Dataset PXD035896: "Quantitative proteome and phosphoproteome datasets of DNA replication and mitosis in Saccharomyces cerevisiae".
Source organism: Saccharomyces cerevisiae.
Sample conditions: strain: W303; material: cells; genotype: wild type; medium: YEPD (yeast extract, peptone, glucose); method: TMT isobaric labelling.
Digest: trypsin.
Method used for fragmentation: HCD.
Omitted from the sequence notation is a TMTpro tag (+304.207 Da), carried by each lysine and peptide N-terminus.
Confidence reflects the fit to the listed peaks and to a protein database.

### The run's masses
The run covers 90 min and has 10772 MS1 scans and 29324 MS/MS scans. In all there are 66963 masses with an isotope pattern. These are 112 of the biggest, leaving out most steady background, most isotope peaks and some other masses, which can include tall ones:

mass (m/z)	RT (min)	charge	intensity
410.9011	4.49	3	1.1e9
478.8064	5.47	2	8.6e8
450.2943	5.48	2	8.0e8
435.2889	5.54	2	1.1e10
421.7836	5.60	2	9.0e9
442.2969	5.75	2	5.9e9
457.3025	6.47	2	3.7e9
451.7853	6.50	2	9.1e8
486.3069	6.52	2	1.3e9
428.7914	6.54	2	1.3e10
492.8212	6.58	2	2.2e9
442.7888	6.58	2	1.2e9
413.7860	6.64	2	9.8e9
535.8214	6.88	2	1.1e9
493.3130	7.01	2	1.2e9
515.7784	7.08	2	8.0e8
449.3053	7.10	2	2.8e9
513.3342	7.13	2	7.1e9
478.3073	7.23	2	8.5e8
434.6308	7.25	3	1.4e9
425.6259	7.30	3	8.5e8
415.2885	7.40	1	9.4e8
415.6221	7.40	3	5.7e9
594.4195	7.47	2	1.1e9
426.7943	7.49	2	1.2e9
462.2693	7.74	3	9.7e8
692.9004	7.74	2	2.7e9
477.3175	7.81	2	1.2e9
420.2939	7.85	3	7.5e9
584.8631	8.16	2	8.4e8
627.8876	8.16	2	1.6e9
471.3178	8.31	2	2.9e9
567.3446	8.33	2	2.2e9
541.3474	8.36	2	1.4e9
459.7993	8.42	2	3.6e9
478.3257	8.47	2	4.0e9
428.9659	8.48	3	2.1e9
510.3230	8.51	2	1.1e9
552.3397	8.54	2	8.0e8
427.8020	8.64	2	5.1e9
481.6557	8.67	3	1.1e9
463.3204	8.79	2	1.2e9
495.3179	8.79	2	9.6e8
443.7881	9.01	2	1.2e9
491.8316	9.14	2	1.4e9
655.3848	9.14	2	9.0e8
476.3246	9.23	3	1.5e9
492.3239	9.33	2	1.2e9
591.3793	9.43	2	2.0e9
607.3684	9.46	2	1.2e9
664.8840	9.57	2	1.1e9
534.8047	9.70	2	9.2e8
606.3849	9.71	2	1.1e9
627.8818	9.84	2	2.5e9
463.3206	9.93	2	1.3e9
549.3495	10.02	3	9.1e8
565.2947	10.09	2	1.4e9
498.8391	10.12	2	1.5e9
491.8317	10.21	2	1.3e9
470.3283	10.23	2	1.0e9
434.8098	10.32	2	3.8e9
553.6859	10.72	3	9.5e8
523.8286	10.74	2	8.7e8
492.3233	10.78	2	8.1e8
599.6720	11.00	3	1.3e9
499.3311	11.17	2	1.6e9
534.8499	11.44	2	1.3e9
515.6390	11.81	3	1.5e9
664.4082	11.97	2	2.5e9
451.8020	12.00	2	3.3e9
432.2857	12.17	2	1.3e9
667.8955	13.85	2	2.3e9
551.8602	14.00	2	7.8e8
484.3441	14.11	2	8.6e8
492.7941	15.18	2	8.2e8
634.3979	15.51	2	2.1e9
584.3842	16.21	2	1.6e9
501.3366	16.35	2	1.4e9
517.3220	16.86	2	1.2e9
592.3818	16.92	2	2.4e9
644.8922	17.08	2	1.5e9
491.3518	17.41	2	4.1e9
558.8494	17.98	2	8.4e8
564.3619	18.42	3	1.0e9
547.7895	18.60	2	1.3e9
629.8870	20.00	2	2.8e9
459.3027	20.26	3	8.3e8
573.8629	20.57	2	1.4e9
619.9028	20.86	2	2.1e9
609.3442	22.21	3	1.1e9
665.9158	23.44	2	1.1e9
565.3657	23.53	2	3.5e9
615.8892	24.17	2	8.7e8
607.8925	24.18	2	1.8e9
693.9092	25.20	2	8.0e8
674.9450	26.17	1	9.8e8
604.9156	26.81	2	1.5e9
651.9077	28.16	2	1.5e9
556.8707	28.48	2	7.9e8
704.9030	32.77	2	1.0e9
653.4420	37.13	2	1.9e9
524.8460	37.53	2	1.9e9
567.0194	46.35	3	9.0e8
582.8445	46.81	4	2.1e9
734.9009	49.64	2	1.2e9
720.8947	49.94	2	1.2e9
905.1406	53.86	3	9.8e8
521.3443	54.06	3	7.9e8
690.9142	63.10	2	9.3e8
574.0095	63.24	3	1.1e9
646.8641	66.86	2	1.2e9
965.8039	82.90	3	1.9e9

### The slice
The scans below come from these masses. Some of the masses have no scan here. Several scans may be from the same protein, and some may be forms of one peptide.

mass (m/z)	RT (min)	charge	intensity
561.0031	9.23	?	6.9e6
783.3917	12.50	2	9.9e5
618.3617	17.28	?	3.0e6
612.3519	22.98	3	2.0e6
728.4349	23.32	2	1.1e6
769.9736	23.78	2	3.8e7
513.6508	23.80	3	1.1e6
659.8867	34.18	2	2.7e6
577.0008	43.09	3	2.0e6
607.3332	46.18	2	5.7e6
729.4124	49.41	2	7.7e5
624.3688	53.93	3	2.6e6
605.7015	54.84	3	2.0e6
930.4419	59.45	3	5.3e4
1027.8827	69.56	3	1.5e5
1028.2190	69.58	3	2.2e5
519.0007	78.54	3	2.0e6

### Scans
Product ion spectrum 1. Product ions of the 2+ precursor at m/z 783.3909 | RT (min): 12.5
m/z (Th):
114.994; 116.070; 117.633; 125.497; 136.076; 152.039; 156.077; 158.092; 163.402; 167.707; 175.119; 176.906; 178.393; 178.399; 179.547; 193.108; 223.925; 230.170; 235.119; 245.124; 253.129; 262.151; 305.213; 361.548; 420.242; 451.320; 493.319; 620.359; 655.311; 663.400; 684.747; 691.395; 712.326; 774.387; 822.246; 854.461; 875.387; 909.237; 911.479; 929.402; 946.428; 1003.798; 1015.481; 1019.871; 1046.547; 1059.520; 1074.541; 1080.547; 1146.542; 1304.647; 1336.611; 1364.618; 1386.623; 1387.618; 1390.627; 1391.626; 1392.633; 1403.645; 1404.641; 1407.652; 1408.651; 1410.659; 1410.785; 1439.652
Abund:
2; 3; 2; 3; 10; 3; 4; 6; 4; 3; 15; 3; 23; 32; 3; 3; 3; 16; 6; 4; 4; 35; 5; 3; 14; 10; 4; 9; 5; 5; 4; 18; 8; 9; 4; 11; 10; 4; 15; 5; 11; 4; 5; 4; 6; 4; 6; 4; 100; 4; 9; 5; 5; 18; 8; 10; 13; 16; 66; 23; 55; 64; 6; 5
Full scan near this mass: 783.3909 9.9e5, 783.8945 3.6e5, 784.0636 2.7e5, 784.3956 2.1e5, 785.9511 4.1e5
Fragment ions: y1 at 175.119; y2 at 262.151; y5 at 655.311; y6 at 712.326; y7 at 875.387; y8 at 946.428; y9 at 1059.520; y10 at 1146.542; b1 at 420.242; b3 at 620.359; b4 at 691.395; b5 at 854.461; b6 at 911.479; b7 at 1074.541; b9 at 1304.647; y1-NH3 at 158.092; y2-NH3 at 245.124; y8-NH3 at 929.402; a4 at 663.400; a7 at 1046.547; parent-H2O++ at 774.387; imm. Y at 136.076; tag ion at 305.213
Candidate: DSLAYGYTESR - confident
Source protein: Clustered mitochondria protein 1 (CLU1, Q03690)

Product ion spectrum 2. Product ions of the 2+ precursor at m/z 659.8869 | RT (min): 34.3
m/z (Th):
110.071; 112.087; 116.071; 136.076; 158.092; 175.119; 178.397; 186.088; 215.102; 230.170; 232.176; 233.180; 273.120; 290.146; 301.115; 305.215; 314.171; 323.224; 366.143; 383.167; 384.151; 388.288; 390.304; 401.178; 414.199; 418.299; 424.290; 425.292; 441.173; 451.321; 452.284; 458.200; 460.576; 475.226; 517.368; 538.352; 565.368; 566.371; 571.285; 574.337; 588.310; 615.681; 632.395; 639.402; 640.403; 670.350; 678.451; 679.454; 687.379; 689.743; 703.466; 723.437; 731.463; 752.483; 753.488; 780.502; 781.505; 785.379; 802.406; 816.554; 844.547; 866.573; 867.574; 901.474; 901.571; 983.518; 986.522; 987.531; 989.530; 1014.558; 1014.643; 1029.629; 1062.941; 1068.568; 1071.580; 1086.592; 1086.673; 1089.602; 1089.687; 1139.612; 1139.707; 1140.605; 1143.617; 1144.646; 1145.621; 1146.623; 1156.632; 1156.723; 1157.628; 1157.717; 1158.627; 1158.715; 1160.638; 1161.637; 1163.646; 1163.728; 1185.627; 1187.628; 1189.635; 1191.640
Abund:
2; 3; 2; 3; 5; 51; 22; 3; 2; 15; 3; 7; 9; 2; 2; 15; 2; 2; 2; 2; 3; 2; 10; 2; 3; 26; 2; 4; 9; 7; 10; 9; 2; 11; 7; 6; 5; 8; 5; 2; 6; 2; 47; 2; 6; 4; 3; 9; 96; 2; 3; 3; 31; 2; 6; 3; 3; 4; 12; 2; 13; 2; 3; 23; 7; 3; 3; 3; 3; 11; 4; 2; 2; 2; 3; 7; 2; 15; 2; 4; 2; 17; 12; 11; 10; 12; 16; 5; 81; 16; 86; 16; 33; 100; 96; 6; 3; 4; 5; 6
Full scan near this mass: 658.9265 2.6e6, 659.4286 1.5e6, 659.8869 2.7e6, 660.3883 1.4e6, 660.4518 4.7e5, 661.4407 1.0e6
Fragment ions: y1 at 175.119; y2 at 290.146; y4 at 475.226; y5 at 588.310; y6 at 687.379; y7 at 802.406; y8 at 901.474; b1 at 418.299; b2 at 517.368; b3 at 632.395; b4 at 731.463; b5 at 844.547; b6 at 901.571; b7 at 1029.629; b8 at 1144.646; y1-NH3 at 158.092; y2-NH3 at 273.120; y3-NH3 at 401.178; y4-NH3 at 458.200; y5-NH3 at 571.285; y6-NH3 at 670.350; y7-NH3 at 785.379; a1 at 390.304; a4 at 703.466; a5 at 816.554; int(GQD) at 301.115; int(VDV) at 314.171; int(LGQD) at 414.199; imm. R-NH3 at 112.087; tag ion at 305.215
Candidate: LVDVLGQDR - confident
Source protein: eIF-2-alpha kinase activator GCN1 (GCN1, P33892)

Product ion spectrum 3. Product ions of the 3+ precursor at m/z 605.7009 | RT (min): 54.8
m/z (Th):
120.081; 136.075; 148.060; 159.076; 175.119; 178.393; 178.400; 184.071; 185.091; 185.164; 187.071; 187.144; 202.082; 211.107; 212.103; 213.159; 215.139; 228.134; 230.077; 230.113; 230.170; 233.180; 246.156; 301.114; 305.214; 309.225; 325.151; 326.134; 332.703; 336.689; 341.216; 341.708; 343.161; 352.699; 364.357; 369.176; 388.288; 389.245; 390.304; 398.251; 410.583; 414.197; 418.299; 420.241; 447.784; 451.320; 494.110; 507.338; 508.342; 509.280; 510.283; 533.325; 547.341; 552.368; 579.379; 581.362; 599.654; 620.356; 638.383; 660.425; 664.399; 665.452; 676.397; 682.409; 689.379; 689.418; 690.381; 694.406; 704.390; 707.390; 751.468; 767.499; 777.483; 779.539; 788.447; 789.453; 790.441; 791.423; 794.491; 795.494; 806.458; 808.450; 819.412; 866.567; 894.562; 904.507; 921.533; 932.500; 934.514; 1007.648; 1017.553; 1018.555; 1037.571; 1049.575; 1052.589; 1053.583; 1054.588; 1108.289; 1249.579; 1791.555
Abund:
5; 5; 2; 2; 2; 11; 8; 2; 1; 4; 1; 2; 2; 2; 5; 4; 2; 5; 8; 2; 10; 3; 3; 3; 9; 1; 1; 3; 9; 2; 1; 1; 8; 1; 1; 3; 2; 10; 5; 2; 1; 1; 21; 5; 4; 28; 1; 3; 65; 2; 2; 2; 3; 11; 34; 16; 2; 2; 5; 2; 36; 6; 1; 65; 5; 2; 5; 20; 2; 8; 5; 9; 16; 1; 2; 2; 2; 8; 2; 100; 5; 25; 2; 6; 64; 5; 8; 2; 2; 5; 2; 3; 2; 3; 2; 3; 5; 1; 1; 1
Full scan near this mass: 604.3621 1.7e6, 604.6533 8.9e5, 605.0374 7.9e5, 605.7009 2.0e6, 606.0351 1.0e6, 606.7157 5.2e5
Fragment ions: y1 at 451.320; y2 at 508.342; y3 at 579.379; y4 at 694.406; y5 at 808.450; y6 at 921.533; b1 at 418.299; b2 at 581.362; b3 at 682.409; b4 at 795.494; b5 at 894.562; b6 at 1007.648; y4-H2O at 676.397; y5-H2O at 790.441; y5-NH3 at 791.423; y6-NH3 at 904.507; b3-H2O at 664.399; b4-H2O at 777.483; a1 at 390.304; a4 at 767.499; a5 at 866.567; int(DA-CO) at 159.076; int(LV-CO) at 185.164; int(DA) at 187.071; int(TL-CO) at 187.144; int(ND-CO) at 202.082; int(LV) at 213.159; int(TL) at 215.139; int(IN) at 228.134; int(ND) at 230.077; int(NDA) at 301.114; int(IND) at 343.161; int(INDA) at 414.197; imm. Y at 136.075; tag ion at 305.214
Candidate: LYTLVINDAGK - confident
Source protein: Large ribosomal subunit protein eL38 (RPL38, P49167)

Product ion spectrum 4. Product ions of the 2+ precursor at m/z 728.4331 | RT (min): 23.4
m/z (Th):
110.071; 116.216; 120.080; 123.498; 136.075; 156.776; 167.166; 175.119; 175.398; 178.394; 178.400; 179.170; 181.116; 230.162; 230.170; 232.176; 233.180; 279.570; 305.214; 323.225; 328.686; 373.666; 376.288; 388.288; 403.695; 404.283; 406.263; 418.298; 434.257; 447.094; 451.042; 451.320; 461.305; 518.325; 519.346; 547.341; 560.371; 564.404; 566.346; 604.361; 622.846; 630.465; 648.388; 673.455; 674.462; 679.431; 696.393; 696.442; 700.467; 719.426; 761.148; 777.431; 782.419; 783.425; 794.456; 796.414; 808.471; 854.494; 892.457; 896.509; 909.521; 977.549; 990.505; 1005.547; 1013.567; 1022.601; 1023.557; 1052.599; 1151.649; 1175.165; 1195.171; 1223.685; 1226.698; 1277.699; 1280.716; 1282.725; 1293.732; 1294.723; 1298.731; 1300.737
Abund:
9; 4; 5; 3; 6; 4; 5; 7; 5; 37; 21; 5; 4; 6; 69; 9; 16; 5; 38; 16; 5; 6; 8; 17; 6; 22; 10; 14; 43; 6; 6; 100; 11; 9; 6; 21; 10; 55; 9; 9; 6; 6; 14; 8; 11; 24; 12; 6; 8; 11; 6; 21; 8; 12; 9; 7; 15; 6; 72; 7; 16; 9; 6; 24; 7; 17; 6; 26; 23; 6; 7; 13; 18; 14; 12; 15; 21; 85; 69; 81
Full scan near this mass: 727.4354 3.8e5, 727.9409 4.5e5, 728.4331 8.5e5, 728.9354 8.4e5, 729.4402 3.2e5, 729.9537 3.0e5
Fragment ions: y1 at 451.320; y2 at 564.404; y3 at 679.431; y4 at 808.471; y5 at 909.521; y6 at 1022.601; b1 at 434.257; b2 at 547.341; b3 at 648.388; b4 at 777.431; b5 at 892.457; b6 at 1005.547; a1 at 406.263; a2 at 519.346; a6 at 977.549; parent-H2O++ at 719.426; tag ion at 305.214
Candidate: ELTEDLK - fairly confident
Source protein: Clustered mitochondria protein 1 (CLU1, Q03690)

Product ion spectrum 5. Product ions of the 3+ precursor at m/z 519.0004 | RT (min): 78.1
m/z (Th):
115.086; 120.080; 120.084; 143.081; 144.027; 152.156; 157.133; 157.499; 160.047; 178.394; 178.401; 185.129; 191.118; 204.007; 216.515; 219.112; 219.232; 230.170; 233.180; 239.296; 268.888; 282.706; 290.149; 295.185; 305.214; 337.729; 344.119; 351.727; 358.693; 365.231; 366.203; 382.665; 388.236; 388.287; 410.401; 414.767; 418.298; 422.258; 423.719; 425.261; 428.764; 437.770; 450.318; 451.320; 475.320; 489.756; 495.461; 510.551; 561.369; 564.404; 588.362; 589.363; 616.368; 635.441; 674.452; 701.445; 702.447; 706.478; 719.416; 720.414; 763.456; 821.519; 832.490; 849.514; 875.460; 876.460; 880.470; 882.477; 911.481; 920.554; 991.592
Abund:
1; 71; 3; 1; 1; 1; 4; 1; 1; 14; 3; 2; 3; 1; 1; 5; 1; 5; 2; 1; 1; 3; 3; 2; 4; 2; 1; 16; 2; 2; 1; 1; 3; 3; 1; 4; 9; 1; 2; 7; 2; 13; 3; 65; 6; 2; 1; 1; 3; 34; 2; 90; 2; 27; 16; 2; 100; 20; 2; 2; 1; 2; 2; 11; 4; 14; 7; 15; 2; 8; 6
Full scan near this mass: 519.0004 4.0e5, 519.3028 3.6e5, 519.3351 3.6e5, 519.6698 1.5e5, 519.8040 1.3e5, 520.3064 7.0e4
Fragment ions: y1 at 451.320; y2 at 564.404; y2++ at 282.706; y3 at 635.441; y4 at 706.478; b1 at 418.298; b2 at 475.320; b3 at 589.363; b4 at 702.447; b5 at 849.514; b6 at 920.554; b7 at 991.592; b5-NH3 at 832.490; a3 at 561.369; a4 at 674.452; a5 at 821.519; int(AA-CO) at 115.086; int(AA) at 143.081; int(AL-CO) at 157.133; int(AL) at 185.129; int(FA-CO) at 191.118; int(FA) at 219.112; int(FAA) at 290.149; imm. F at 120.080; tag ion at 305.214
Candidate: LGNLFAALK - confident
Source protein: Clustered mitochondria protein 1 (CLU1, Q03690)

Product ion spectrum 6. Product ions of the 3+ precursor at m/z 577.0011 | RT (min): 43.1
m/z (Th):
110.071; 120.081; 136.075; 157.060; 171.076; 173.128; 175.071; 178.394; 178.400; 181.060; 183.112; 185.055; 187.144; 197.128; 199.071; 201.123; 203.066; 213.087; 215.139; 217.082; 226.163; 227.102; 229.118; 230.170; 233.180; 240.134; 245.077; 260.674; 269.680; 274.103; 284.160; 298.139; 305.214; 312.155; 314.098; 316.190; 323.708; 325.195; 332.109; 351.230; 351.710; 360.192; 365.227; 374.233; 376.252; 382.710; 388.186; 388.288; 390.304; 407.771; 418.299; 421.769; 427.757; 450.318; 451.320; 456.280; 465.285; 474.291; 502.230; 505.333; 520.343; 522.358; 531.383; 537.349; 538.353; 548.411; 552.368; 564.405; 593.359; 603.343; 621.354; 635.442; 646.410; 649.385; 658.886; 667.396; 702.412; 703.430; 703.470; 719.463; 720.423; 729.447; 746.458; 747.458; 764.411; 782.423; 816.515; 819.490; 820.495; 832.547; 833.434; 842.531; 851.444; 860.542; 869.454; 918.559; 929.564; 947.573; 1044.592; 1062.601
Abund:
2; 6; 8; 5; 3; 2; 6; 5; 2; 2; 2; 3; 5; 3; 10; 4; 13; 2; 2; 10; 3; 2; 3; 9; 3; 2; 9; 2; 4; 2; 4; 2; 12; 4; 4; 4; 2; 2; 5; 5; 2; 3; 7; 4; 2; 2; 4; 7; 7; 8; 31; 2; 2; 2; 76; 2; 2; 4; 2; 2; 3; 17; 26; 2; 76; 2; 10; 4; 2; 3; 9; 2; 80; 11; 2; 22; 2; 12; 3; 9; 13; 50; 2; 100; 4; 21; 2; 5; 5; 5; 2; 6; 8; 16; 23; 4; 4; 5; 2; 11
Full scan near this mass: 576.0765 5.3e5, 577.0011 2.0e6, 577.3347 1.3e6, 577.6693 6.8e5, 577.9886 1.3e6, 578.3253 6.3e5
Fragment ions: y1 at 451.320; y1++ at 226.163; y2 at 538.353; y2++ at 269.680; y3 at 667.396; y4 at 782.423; y5 at 869.454; b1 at 418.299; b2 at 531.383; b3 at 646.410; b4 at 747.458; b5 at 860.542; b6 at 947.573; b7 at 1062.601; y2-H2O at 520.343; y2-H2O++ at 260.674; y3-H2O at 649.385; y3-H2O++ at 325.195; y4-H2O at 764.411; y4-H2O++ at 382.710; y5-H2O at 851.444; b4-H2O at 729.447; b5-H2O at 842.531; b6-H2O at 929.564; b7-H2O at 1044.592; a1 at 390.304; a4 at 719.463; a5 at 832.547; int(LS-CO) at 173.128; int(SD-CO) at 175.071; int(LS-H2O) at 183.112; int(SD-H2O) at 185.055; int(TL-CO) at 187.144; int(TL-H2O) at 197.128; int(DT-H2O) at 199.071; int(LS) at 201.123; int(SD) at 203.066; int(TL) at 215.139; int(DT) at 217.082; int(LD) at 229.118; int(DE) at 245.077; int(SDE-H2O) at 314.098; int(SDE) at 332.109; tag ion at 305.214
Candidate: LLDTLSDESK - confident
Source protein: eIF-2-alpha kinase activator GCN1 (GCN1, P33892)

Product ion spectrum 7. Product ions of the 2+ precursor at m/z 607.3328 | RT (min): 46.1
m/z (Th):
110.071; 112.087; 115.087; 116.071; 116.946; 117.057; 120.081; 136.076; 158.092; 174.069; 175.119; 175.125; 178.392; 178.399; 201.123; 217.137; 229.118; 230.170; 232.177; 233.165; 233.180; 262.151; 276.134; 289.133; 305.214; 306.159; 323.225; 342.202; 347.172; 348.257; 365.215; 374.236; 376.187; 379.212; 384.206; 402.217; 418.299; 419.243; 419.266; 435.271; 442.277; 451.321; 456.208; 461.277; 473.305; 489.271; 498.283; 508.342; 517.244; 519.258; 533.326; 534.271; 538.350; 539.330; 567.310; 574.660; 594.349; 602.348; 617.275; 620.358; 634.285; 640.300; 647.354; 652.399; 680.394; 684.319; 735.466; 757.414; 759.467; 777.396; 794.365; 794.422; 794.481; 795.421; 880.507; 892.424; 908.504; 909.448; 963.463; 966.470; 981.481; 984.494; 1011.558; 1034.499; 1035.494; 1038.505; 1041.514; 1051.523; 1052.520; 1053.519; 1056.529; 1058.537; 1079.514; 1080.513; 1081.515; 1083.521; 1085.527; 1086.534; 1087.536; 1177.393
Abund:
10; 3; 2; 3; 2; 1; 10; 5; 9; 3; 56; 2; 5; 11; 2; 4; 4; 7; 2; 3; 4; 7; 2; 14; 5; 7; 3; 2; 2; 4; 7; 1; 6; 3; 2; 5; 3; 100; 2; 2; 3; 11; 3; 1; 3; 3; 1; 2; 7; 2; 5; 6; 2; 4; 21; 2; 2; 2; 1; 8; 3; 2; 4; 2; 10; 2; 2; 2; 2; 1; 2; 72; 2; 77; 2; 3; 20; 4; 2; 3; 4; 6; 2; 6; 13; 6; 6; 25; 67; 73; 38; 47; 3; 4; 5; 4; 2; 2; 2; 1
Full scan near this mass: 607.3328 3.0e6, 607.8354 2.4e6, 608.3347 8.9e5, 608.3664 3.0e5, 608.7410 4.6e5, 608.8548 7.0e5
Fragment ions: y1 at 175.119; y2 at 306.159; y3 at 419.243; y4 at 534.271; y5 at 647.354; y6 at 794.422; b2 at 567.310; b3 at 680.394; b4 at 795.421; b5 at 908.504; y1-NH3 at 158.092; y2-NH3 at 289.133; y3-NH3 at 402.217; y4-NH3 at 517.244; a3 at 652.399; a5 at 880.507; int(ID-CO) at 201.123; int(ID) at 229.118; int(IDL) at 342.202; int(FID) at 376.187; int(FIDL) at 489.271; imm. R-NH3 at 112.087; imm. F at 120.081; tag ion at 305.214
Candidate: DFIDLMR - confident
Source protein: Citrate synthase, mitochondrial (CIT1, P00890)

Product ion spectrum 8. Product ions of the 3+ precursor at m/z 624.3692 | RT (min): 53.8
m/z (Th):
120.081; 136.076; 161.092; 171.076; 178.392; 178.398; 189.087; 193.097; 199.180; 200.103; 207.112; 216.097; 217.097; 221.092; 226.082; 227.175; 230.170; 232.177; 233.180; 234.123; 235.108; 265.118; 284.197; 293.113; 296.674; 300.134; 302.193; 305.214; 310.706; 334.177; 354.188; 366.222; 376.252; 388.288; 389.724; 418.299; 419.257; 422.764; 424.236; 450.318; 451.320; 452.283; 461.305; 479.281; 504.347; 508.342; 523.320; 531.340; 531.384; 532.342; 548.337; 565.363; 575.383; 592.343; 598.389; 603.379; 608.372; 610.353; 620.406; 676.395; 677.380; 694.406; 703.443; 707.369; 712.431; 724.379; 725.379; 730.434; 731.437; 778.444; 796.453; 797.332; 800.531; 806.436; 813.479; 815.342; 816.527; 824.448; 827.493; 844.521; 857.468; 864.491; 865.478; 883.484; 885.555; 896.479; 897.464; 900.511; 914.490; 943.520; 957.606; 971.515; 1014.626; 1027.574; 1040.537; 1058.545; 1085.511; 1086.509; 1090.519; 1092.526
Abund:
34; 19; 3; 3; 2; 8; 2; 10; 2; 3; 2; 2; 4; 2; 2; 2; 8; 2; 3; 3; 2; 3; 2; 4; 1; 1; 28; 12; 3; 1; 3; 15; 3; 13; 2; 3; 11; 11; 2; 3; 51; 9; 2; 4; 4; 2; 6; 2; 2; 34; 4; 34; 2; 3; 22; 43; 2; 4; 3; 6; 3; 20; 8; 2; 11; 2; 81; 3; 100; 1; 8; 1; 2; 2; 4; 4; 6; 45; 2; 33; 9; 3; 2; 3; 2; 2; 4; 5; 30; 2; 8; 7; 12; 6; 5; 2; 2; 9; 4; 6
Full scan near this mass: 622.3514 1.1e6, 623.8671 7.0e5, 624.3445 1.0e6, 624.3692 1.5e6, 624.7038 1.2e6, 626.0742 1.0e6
Fragment ions: y1 at 451.320; y2 at 565.363; y3 at 694.406; y4 at 857.468; y5 at 914.490; y6 at 1027.574; b1 at 419.257; b2 at 532.342; b3 at 603.379; b4 at 731.437; b5 at 844.521; b6 at 957.606; b7 at 1014.626; y2-NH3 at 548.337; y3-H2O at 676.395; y3-NH3 at 677.380; y5-H2O at 896.479; y5-NH3 at 897.464; b5-NH3 at 827.493; a2 at 504.347; a3 at 575.383; a4 at 703.443; a5 at 816.527; int(GY-CO) at 193.097; int(LL-CO) at 199.180; int(AQ) at 200.103; int(GY) at 221.092; int(LL) at 227.175; int(YE-CO) at 265.118; int(LLG) at 284.197; int(YE) at 293.113; int(LGY) at 334.177; imm. Y at 136.076; tag ion at 305.214
Candidate: NLAQLLGYENK - confident
Source protein: Citrate synthase, mitochondrial (CIT1, P00890)

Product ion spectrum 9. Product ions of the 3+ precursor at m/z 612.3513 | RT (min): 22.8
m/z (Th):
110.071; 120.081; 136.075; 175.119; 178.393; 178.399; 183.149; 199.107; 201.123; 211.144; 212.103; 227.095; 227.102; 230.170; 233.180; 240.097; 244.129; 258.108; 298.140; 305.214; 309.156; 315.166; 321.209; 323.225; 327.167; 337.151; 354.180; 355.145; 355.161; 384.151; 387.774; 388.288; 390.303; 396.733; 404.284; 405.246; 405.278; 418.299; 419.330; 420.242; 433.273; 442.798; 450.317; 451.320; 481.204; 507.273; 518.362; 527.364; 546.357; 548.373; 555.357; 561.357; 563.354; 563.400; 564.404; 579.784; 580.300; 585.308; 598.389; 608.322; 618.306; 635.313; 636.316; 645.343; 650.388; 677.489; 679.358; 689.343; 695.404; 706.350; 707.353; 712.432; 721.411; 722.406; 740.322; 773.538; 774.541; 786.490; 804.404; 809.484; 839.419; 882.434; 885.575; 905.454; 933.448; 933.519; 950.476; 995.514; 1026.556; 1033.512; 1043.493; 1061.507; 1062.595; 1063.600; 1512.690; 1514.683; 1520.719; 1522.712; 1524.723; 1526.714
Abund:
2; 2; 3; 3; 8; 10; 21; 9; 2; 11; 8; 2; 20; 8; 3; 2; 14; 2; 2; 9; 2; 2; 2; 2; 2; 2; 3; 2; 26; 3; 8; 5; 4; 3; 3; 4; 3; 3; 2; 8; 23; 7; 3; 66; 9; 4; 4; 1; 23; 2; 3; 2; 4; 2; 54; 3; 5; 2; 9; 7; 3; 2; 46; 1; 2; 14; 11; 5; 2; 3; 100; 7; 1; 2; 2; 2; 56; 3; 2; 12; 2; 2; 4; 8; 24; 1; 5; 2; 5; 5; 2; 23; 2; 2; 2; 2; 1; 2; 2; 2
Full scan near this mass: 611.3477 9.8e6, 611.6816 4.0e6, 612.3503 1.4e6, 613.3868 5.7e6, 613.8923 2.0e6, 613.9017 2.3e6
Fragment ions: y1 at 451.320; y2 at 564.404; y3 at 677.489; y4 at 774.541; y4++ at 387.774; b1 at 420.242; b2 at 507.273; b3 at 636.316; b4 at 707.353; b5 at 804.404; b6 at 933.448; b7 at 1061.507; y5-NH3 at 885.575; b3-H2O at 618.306; b4-H2O at 689.343; b7-H2O at 1043.493; a3 at 608.322; a4 at 679.358; a6 at 905.454; a7 at 1033.512; int(PL-CO) at 183.149; int(PE-CO) at 199.107; int(PL) at 211.144; int(PE) at 227.102; int(EQ-H2O) at 240.097; int(EQ) at 258.108; int(EAP) at 298.140; int(PEQ-H2O) at 337.151; int(PEQ) at 355.161; tag ion at 305.214
Candidate: DSEAPEQPLLK - confident
Source protein: Uncharacterized protein YGR126W (YGR126W, P53274)

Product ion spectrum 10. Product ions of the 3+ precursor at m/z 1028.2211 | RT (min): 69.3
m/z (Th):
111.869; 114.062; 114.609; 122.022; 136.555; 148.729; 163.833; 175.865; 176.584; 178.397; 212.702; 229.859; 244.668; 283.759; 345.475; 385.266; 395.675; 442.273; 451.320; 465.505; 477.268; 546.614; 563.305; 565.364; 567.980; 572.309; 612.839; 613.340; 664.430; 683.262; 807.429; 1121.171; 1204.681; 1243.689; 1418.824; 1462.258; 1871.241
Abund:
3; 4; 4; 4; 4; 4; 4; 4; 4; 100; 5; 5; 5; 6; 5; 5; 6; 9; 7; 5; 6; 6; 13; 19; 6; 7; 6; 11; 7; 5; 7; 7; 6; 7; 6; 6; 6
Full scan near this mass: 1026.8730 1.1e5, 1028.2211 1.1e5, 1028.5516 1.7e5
Fragment ions: y1 at 451.320; y3 at 565.364; y4 at 664.430; y9 at 1204.681; b1 at 442.273; b7++ at 572.309; b11++ at 807.429; b7-H2O++ at 563.305; b8-H2O++ at 612.839; b8-H2O++ 13C at 613.340
Candidate: HPQEVFTVIEEYTPISENVGGK via the M+1 peak - fairly confident
Source protein: tRNA (guanine(10)-N(2))-methyltransferase (TRM11, Q12463)

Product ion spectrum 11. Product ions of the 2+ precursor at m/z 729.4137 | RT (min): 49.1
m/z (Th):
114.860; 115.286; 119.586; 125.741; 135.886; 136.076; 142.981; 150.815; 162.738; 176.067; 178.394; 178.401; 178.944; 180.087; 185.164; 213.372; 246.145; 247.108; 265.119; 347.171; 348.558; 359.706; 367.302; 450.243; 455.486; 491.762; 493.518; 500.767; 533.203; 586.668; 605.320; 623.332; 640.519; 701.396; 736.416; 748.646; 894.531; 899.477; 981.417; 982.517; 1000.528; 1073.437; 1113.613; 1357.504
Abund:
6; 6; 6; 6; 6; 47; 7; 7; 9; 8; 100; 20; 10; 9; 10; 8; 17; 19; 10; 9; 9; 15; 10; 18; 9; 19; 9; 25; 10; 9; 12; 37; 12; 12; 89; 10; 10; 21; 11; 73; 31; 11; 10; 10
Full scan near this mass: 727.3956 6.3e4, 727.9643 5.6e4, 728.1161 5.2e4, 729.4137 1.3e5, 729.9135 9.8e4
Fragment ions: y2 at 246.145; b4 at 623.332; b5 at 736.416; b6 at 899.477; b7 at 1000.528; b8 at 1113.613; b4-H2O at 605.320; b7-H2O at 982.517; int(YT-H2O) at 247.108; int(YT) at 265.119; imm. Y at 136.076
Candidate: GSSSLYTLVIN - confident
Source protein: Large ribosomal subunit protein eL38 (RPL38, P49167)

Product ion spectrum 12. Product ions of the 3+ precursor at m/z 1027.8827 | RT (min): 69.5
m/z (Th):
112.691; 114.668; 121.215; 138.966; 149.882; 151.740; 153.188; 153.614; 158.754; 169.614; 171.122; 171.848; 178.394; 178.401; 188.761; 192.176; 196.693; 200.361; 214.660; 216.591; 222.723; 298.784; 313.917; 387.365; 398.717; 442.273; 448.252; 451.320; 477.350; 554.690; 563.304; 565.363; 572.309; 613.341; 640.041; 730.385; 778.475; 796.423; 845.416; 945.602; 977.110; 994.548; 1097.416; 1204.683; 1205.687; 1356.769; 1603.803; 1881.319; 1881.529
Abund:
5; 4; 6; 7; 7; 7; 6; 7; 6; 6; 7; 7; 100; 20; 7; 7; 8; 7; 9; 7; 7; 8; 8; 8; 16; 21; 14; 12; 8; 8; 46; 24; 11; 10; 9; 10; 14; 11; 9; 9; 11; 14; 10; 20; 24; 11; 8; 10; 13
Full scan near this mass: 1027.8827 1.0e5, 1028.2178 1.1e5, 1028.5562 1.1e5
Fragment ions: y1 at 451.320; y3 at 565.363; y5 at 778.475; y7 at 994.548; y9 at 1204.683; b1 at 442.273; b4 at 796.423; b4++ at 398.717; b5++ at 448.252; b7++ at 572.309; b7-H2O++ at 563.304; y9 13C at 1205.687
Candidate: HPQEVFTVIEEYTPISENVGGK - fairly confident
Source protein: tRNA (guanine(10)-N(2))-methyltransferase (TRM11, Q12463)

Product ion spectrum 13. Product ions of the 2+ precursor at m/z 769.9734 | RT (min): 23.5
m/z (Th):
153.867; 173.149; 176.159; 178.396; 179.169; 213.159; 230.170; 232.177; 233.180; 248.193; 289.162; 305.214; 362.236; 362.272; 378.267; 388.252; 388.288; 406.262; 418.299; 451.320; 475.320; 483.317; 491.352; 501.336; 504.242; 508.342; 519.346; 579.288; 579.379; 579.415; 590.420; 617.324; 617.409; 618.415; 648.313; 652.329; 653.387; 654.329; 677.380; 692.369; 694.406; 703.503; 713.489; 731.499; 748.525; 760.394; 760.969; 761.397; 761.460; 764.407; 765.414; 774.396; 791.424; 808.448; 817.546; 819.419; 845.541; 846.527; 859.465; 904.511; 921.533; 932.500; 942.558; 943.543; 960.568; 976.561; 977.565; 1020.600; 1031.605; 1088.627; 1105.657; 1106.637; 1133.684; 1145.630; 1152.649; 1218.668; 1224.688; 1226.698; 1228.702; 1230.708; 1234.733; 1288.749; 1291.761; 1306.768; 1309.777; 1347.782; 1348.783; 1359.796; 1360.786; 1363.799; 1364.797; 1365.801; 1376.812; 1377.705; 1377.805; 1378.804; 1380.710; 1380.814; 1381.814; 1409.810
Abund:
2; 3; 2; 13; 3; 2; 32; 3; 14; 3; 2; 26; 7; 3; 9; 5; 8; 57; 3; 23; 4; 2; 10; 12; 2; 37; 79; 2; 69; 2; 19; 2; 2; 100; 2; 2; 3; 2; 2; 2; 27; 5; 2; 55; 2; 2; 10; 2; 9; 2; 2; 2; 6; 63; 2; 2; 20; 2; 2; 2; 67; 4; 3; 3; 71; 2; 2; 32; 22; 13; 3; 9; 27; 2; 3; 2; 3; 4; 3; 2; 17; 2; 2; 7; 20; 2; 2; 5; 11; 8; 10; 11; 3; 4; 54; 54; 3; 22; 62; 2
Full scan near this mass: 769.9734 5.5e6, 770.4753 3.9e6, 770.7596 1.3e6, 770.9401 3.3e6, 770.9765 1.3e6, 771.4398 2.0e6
Relative to scan 3, the neutral mass is about 276.15 Da lighter. Recurring here: that scan's y1, y2, y3, y4, y5 and y6. Shifted by that mass: that scan's b3 to 406.262 (b1 here), b4 to 519.346 (b2 here), b5 to 618.415 (b3 here), b6 to 731.499 (b4 here).
Fragment ions: y1 at 451.320; y2 at 508.342; y3 at 579.379; y4 at 694.406; y5 at 808.448; y6 at 921.533; y7 at 1020.600; y8 at 1133.684; b1 at 406.262; b2 at 519.346; b3 at 618.415; b4 at 731.499; b5 at 845.541; b6 at 960.568; b7 at 1031.605; b8 at 1088.627; y4-NH3 at 677.380; y5-NH3 at 791.424; y6-NH3 at 904.511; b2-H2O at 501.336; b4-H2O at 713.489; b6-H2O at 942.558; b6-NH3 at 943.543; a1 at 378.267; a2 at 491.352; a3 at 590.420; a4 at 703.503; a5 at 817.546; parent-H2O++ at 760.969; parent-NH3++ at 761.460; int(LV) at 213.159; tag ion at 305.214
Candidate: TLVINDAGK - confident
Source protein: Large ribosomal subunit protein eL38 (RPL38, P49167)

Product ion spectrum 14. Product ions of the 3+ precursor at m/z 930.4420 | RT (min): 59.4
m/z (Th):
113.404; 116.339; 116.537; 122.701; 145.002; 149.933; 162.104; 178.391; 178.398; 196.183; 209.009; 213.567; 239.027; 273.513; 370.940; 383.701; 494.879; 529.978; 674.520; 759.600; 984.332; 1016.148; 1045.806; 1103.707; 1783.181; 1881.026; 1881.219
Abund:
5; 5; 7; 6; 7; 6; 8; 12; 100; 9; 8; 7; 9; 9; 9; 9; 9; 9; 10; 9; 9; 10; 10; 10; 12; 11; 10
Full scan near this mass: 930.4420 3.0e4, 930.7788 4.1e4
Fragment ions: -
Candidate: unknown

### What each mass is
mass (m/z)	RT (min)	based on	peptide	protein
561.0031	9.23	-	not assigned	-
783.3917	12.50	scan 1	DSLAYGYTESR	CLU1
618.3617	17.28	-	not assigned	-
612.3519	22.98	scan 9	DSEAPEQPLLK	YGR126W
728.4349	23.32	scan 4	ELTEDLK	CLU1
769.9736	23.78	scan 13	TLVINDAGK	RPL38
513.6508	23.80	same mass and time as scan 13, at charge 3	TLVINDAGK	RPL38
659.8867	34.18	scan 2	LVDVLGQDR	GCN1
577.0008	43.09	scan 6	LLDTLSDESK	GCN1
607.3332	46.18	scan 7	DFIDLMR	CIT1
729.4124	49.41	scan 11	GSSSLYTLVIN	RPL38
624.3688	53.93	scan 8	NLAQLLGYENK	CIT1
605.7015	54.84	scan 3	LYTLVINDAGK	RPL38
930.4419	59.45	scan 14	not assigned	-
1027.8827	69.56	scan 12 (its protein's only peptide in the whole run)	HPQEVFTVIEEYTPISENVGGK	TRM11 (rests on one peptide)
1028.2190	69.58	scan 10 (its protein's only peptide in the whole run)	HPQEVFTVIEEYTPISENVGGK via the M+1 peak	TRM11 (rests on one peptide)
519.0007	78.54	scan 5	LGNLFAALK	CLU1

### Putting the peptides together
- Scans 1, 4 and 5: 3 peptides of Clustered mitochondria protein 1 (CLU1, Q03690). These scans cover residues 777-783 and 1143-1162 of its 1277 residues.
- Scans 2 and 6: 2 peptides of eIF-2-alpha kinase activator GCN1 (GCN1, P33892). These scans cover residues 1650-1659 and 1818-1826 of its 2672 residues.
- Scans 3, 11 and 13: 3 peptides of Large ribosomal subunit protein eL38 (RPL38, P49167). These scans cover residues 47-61 of its 78 residues.
- Scans 7 and 8: 2 peptides of Citrate synthase, mitochondrial (CIT1, P00890). These scans cover residues 250-267 of its 479 residues.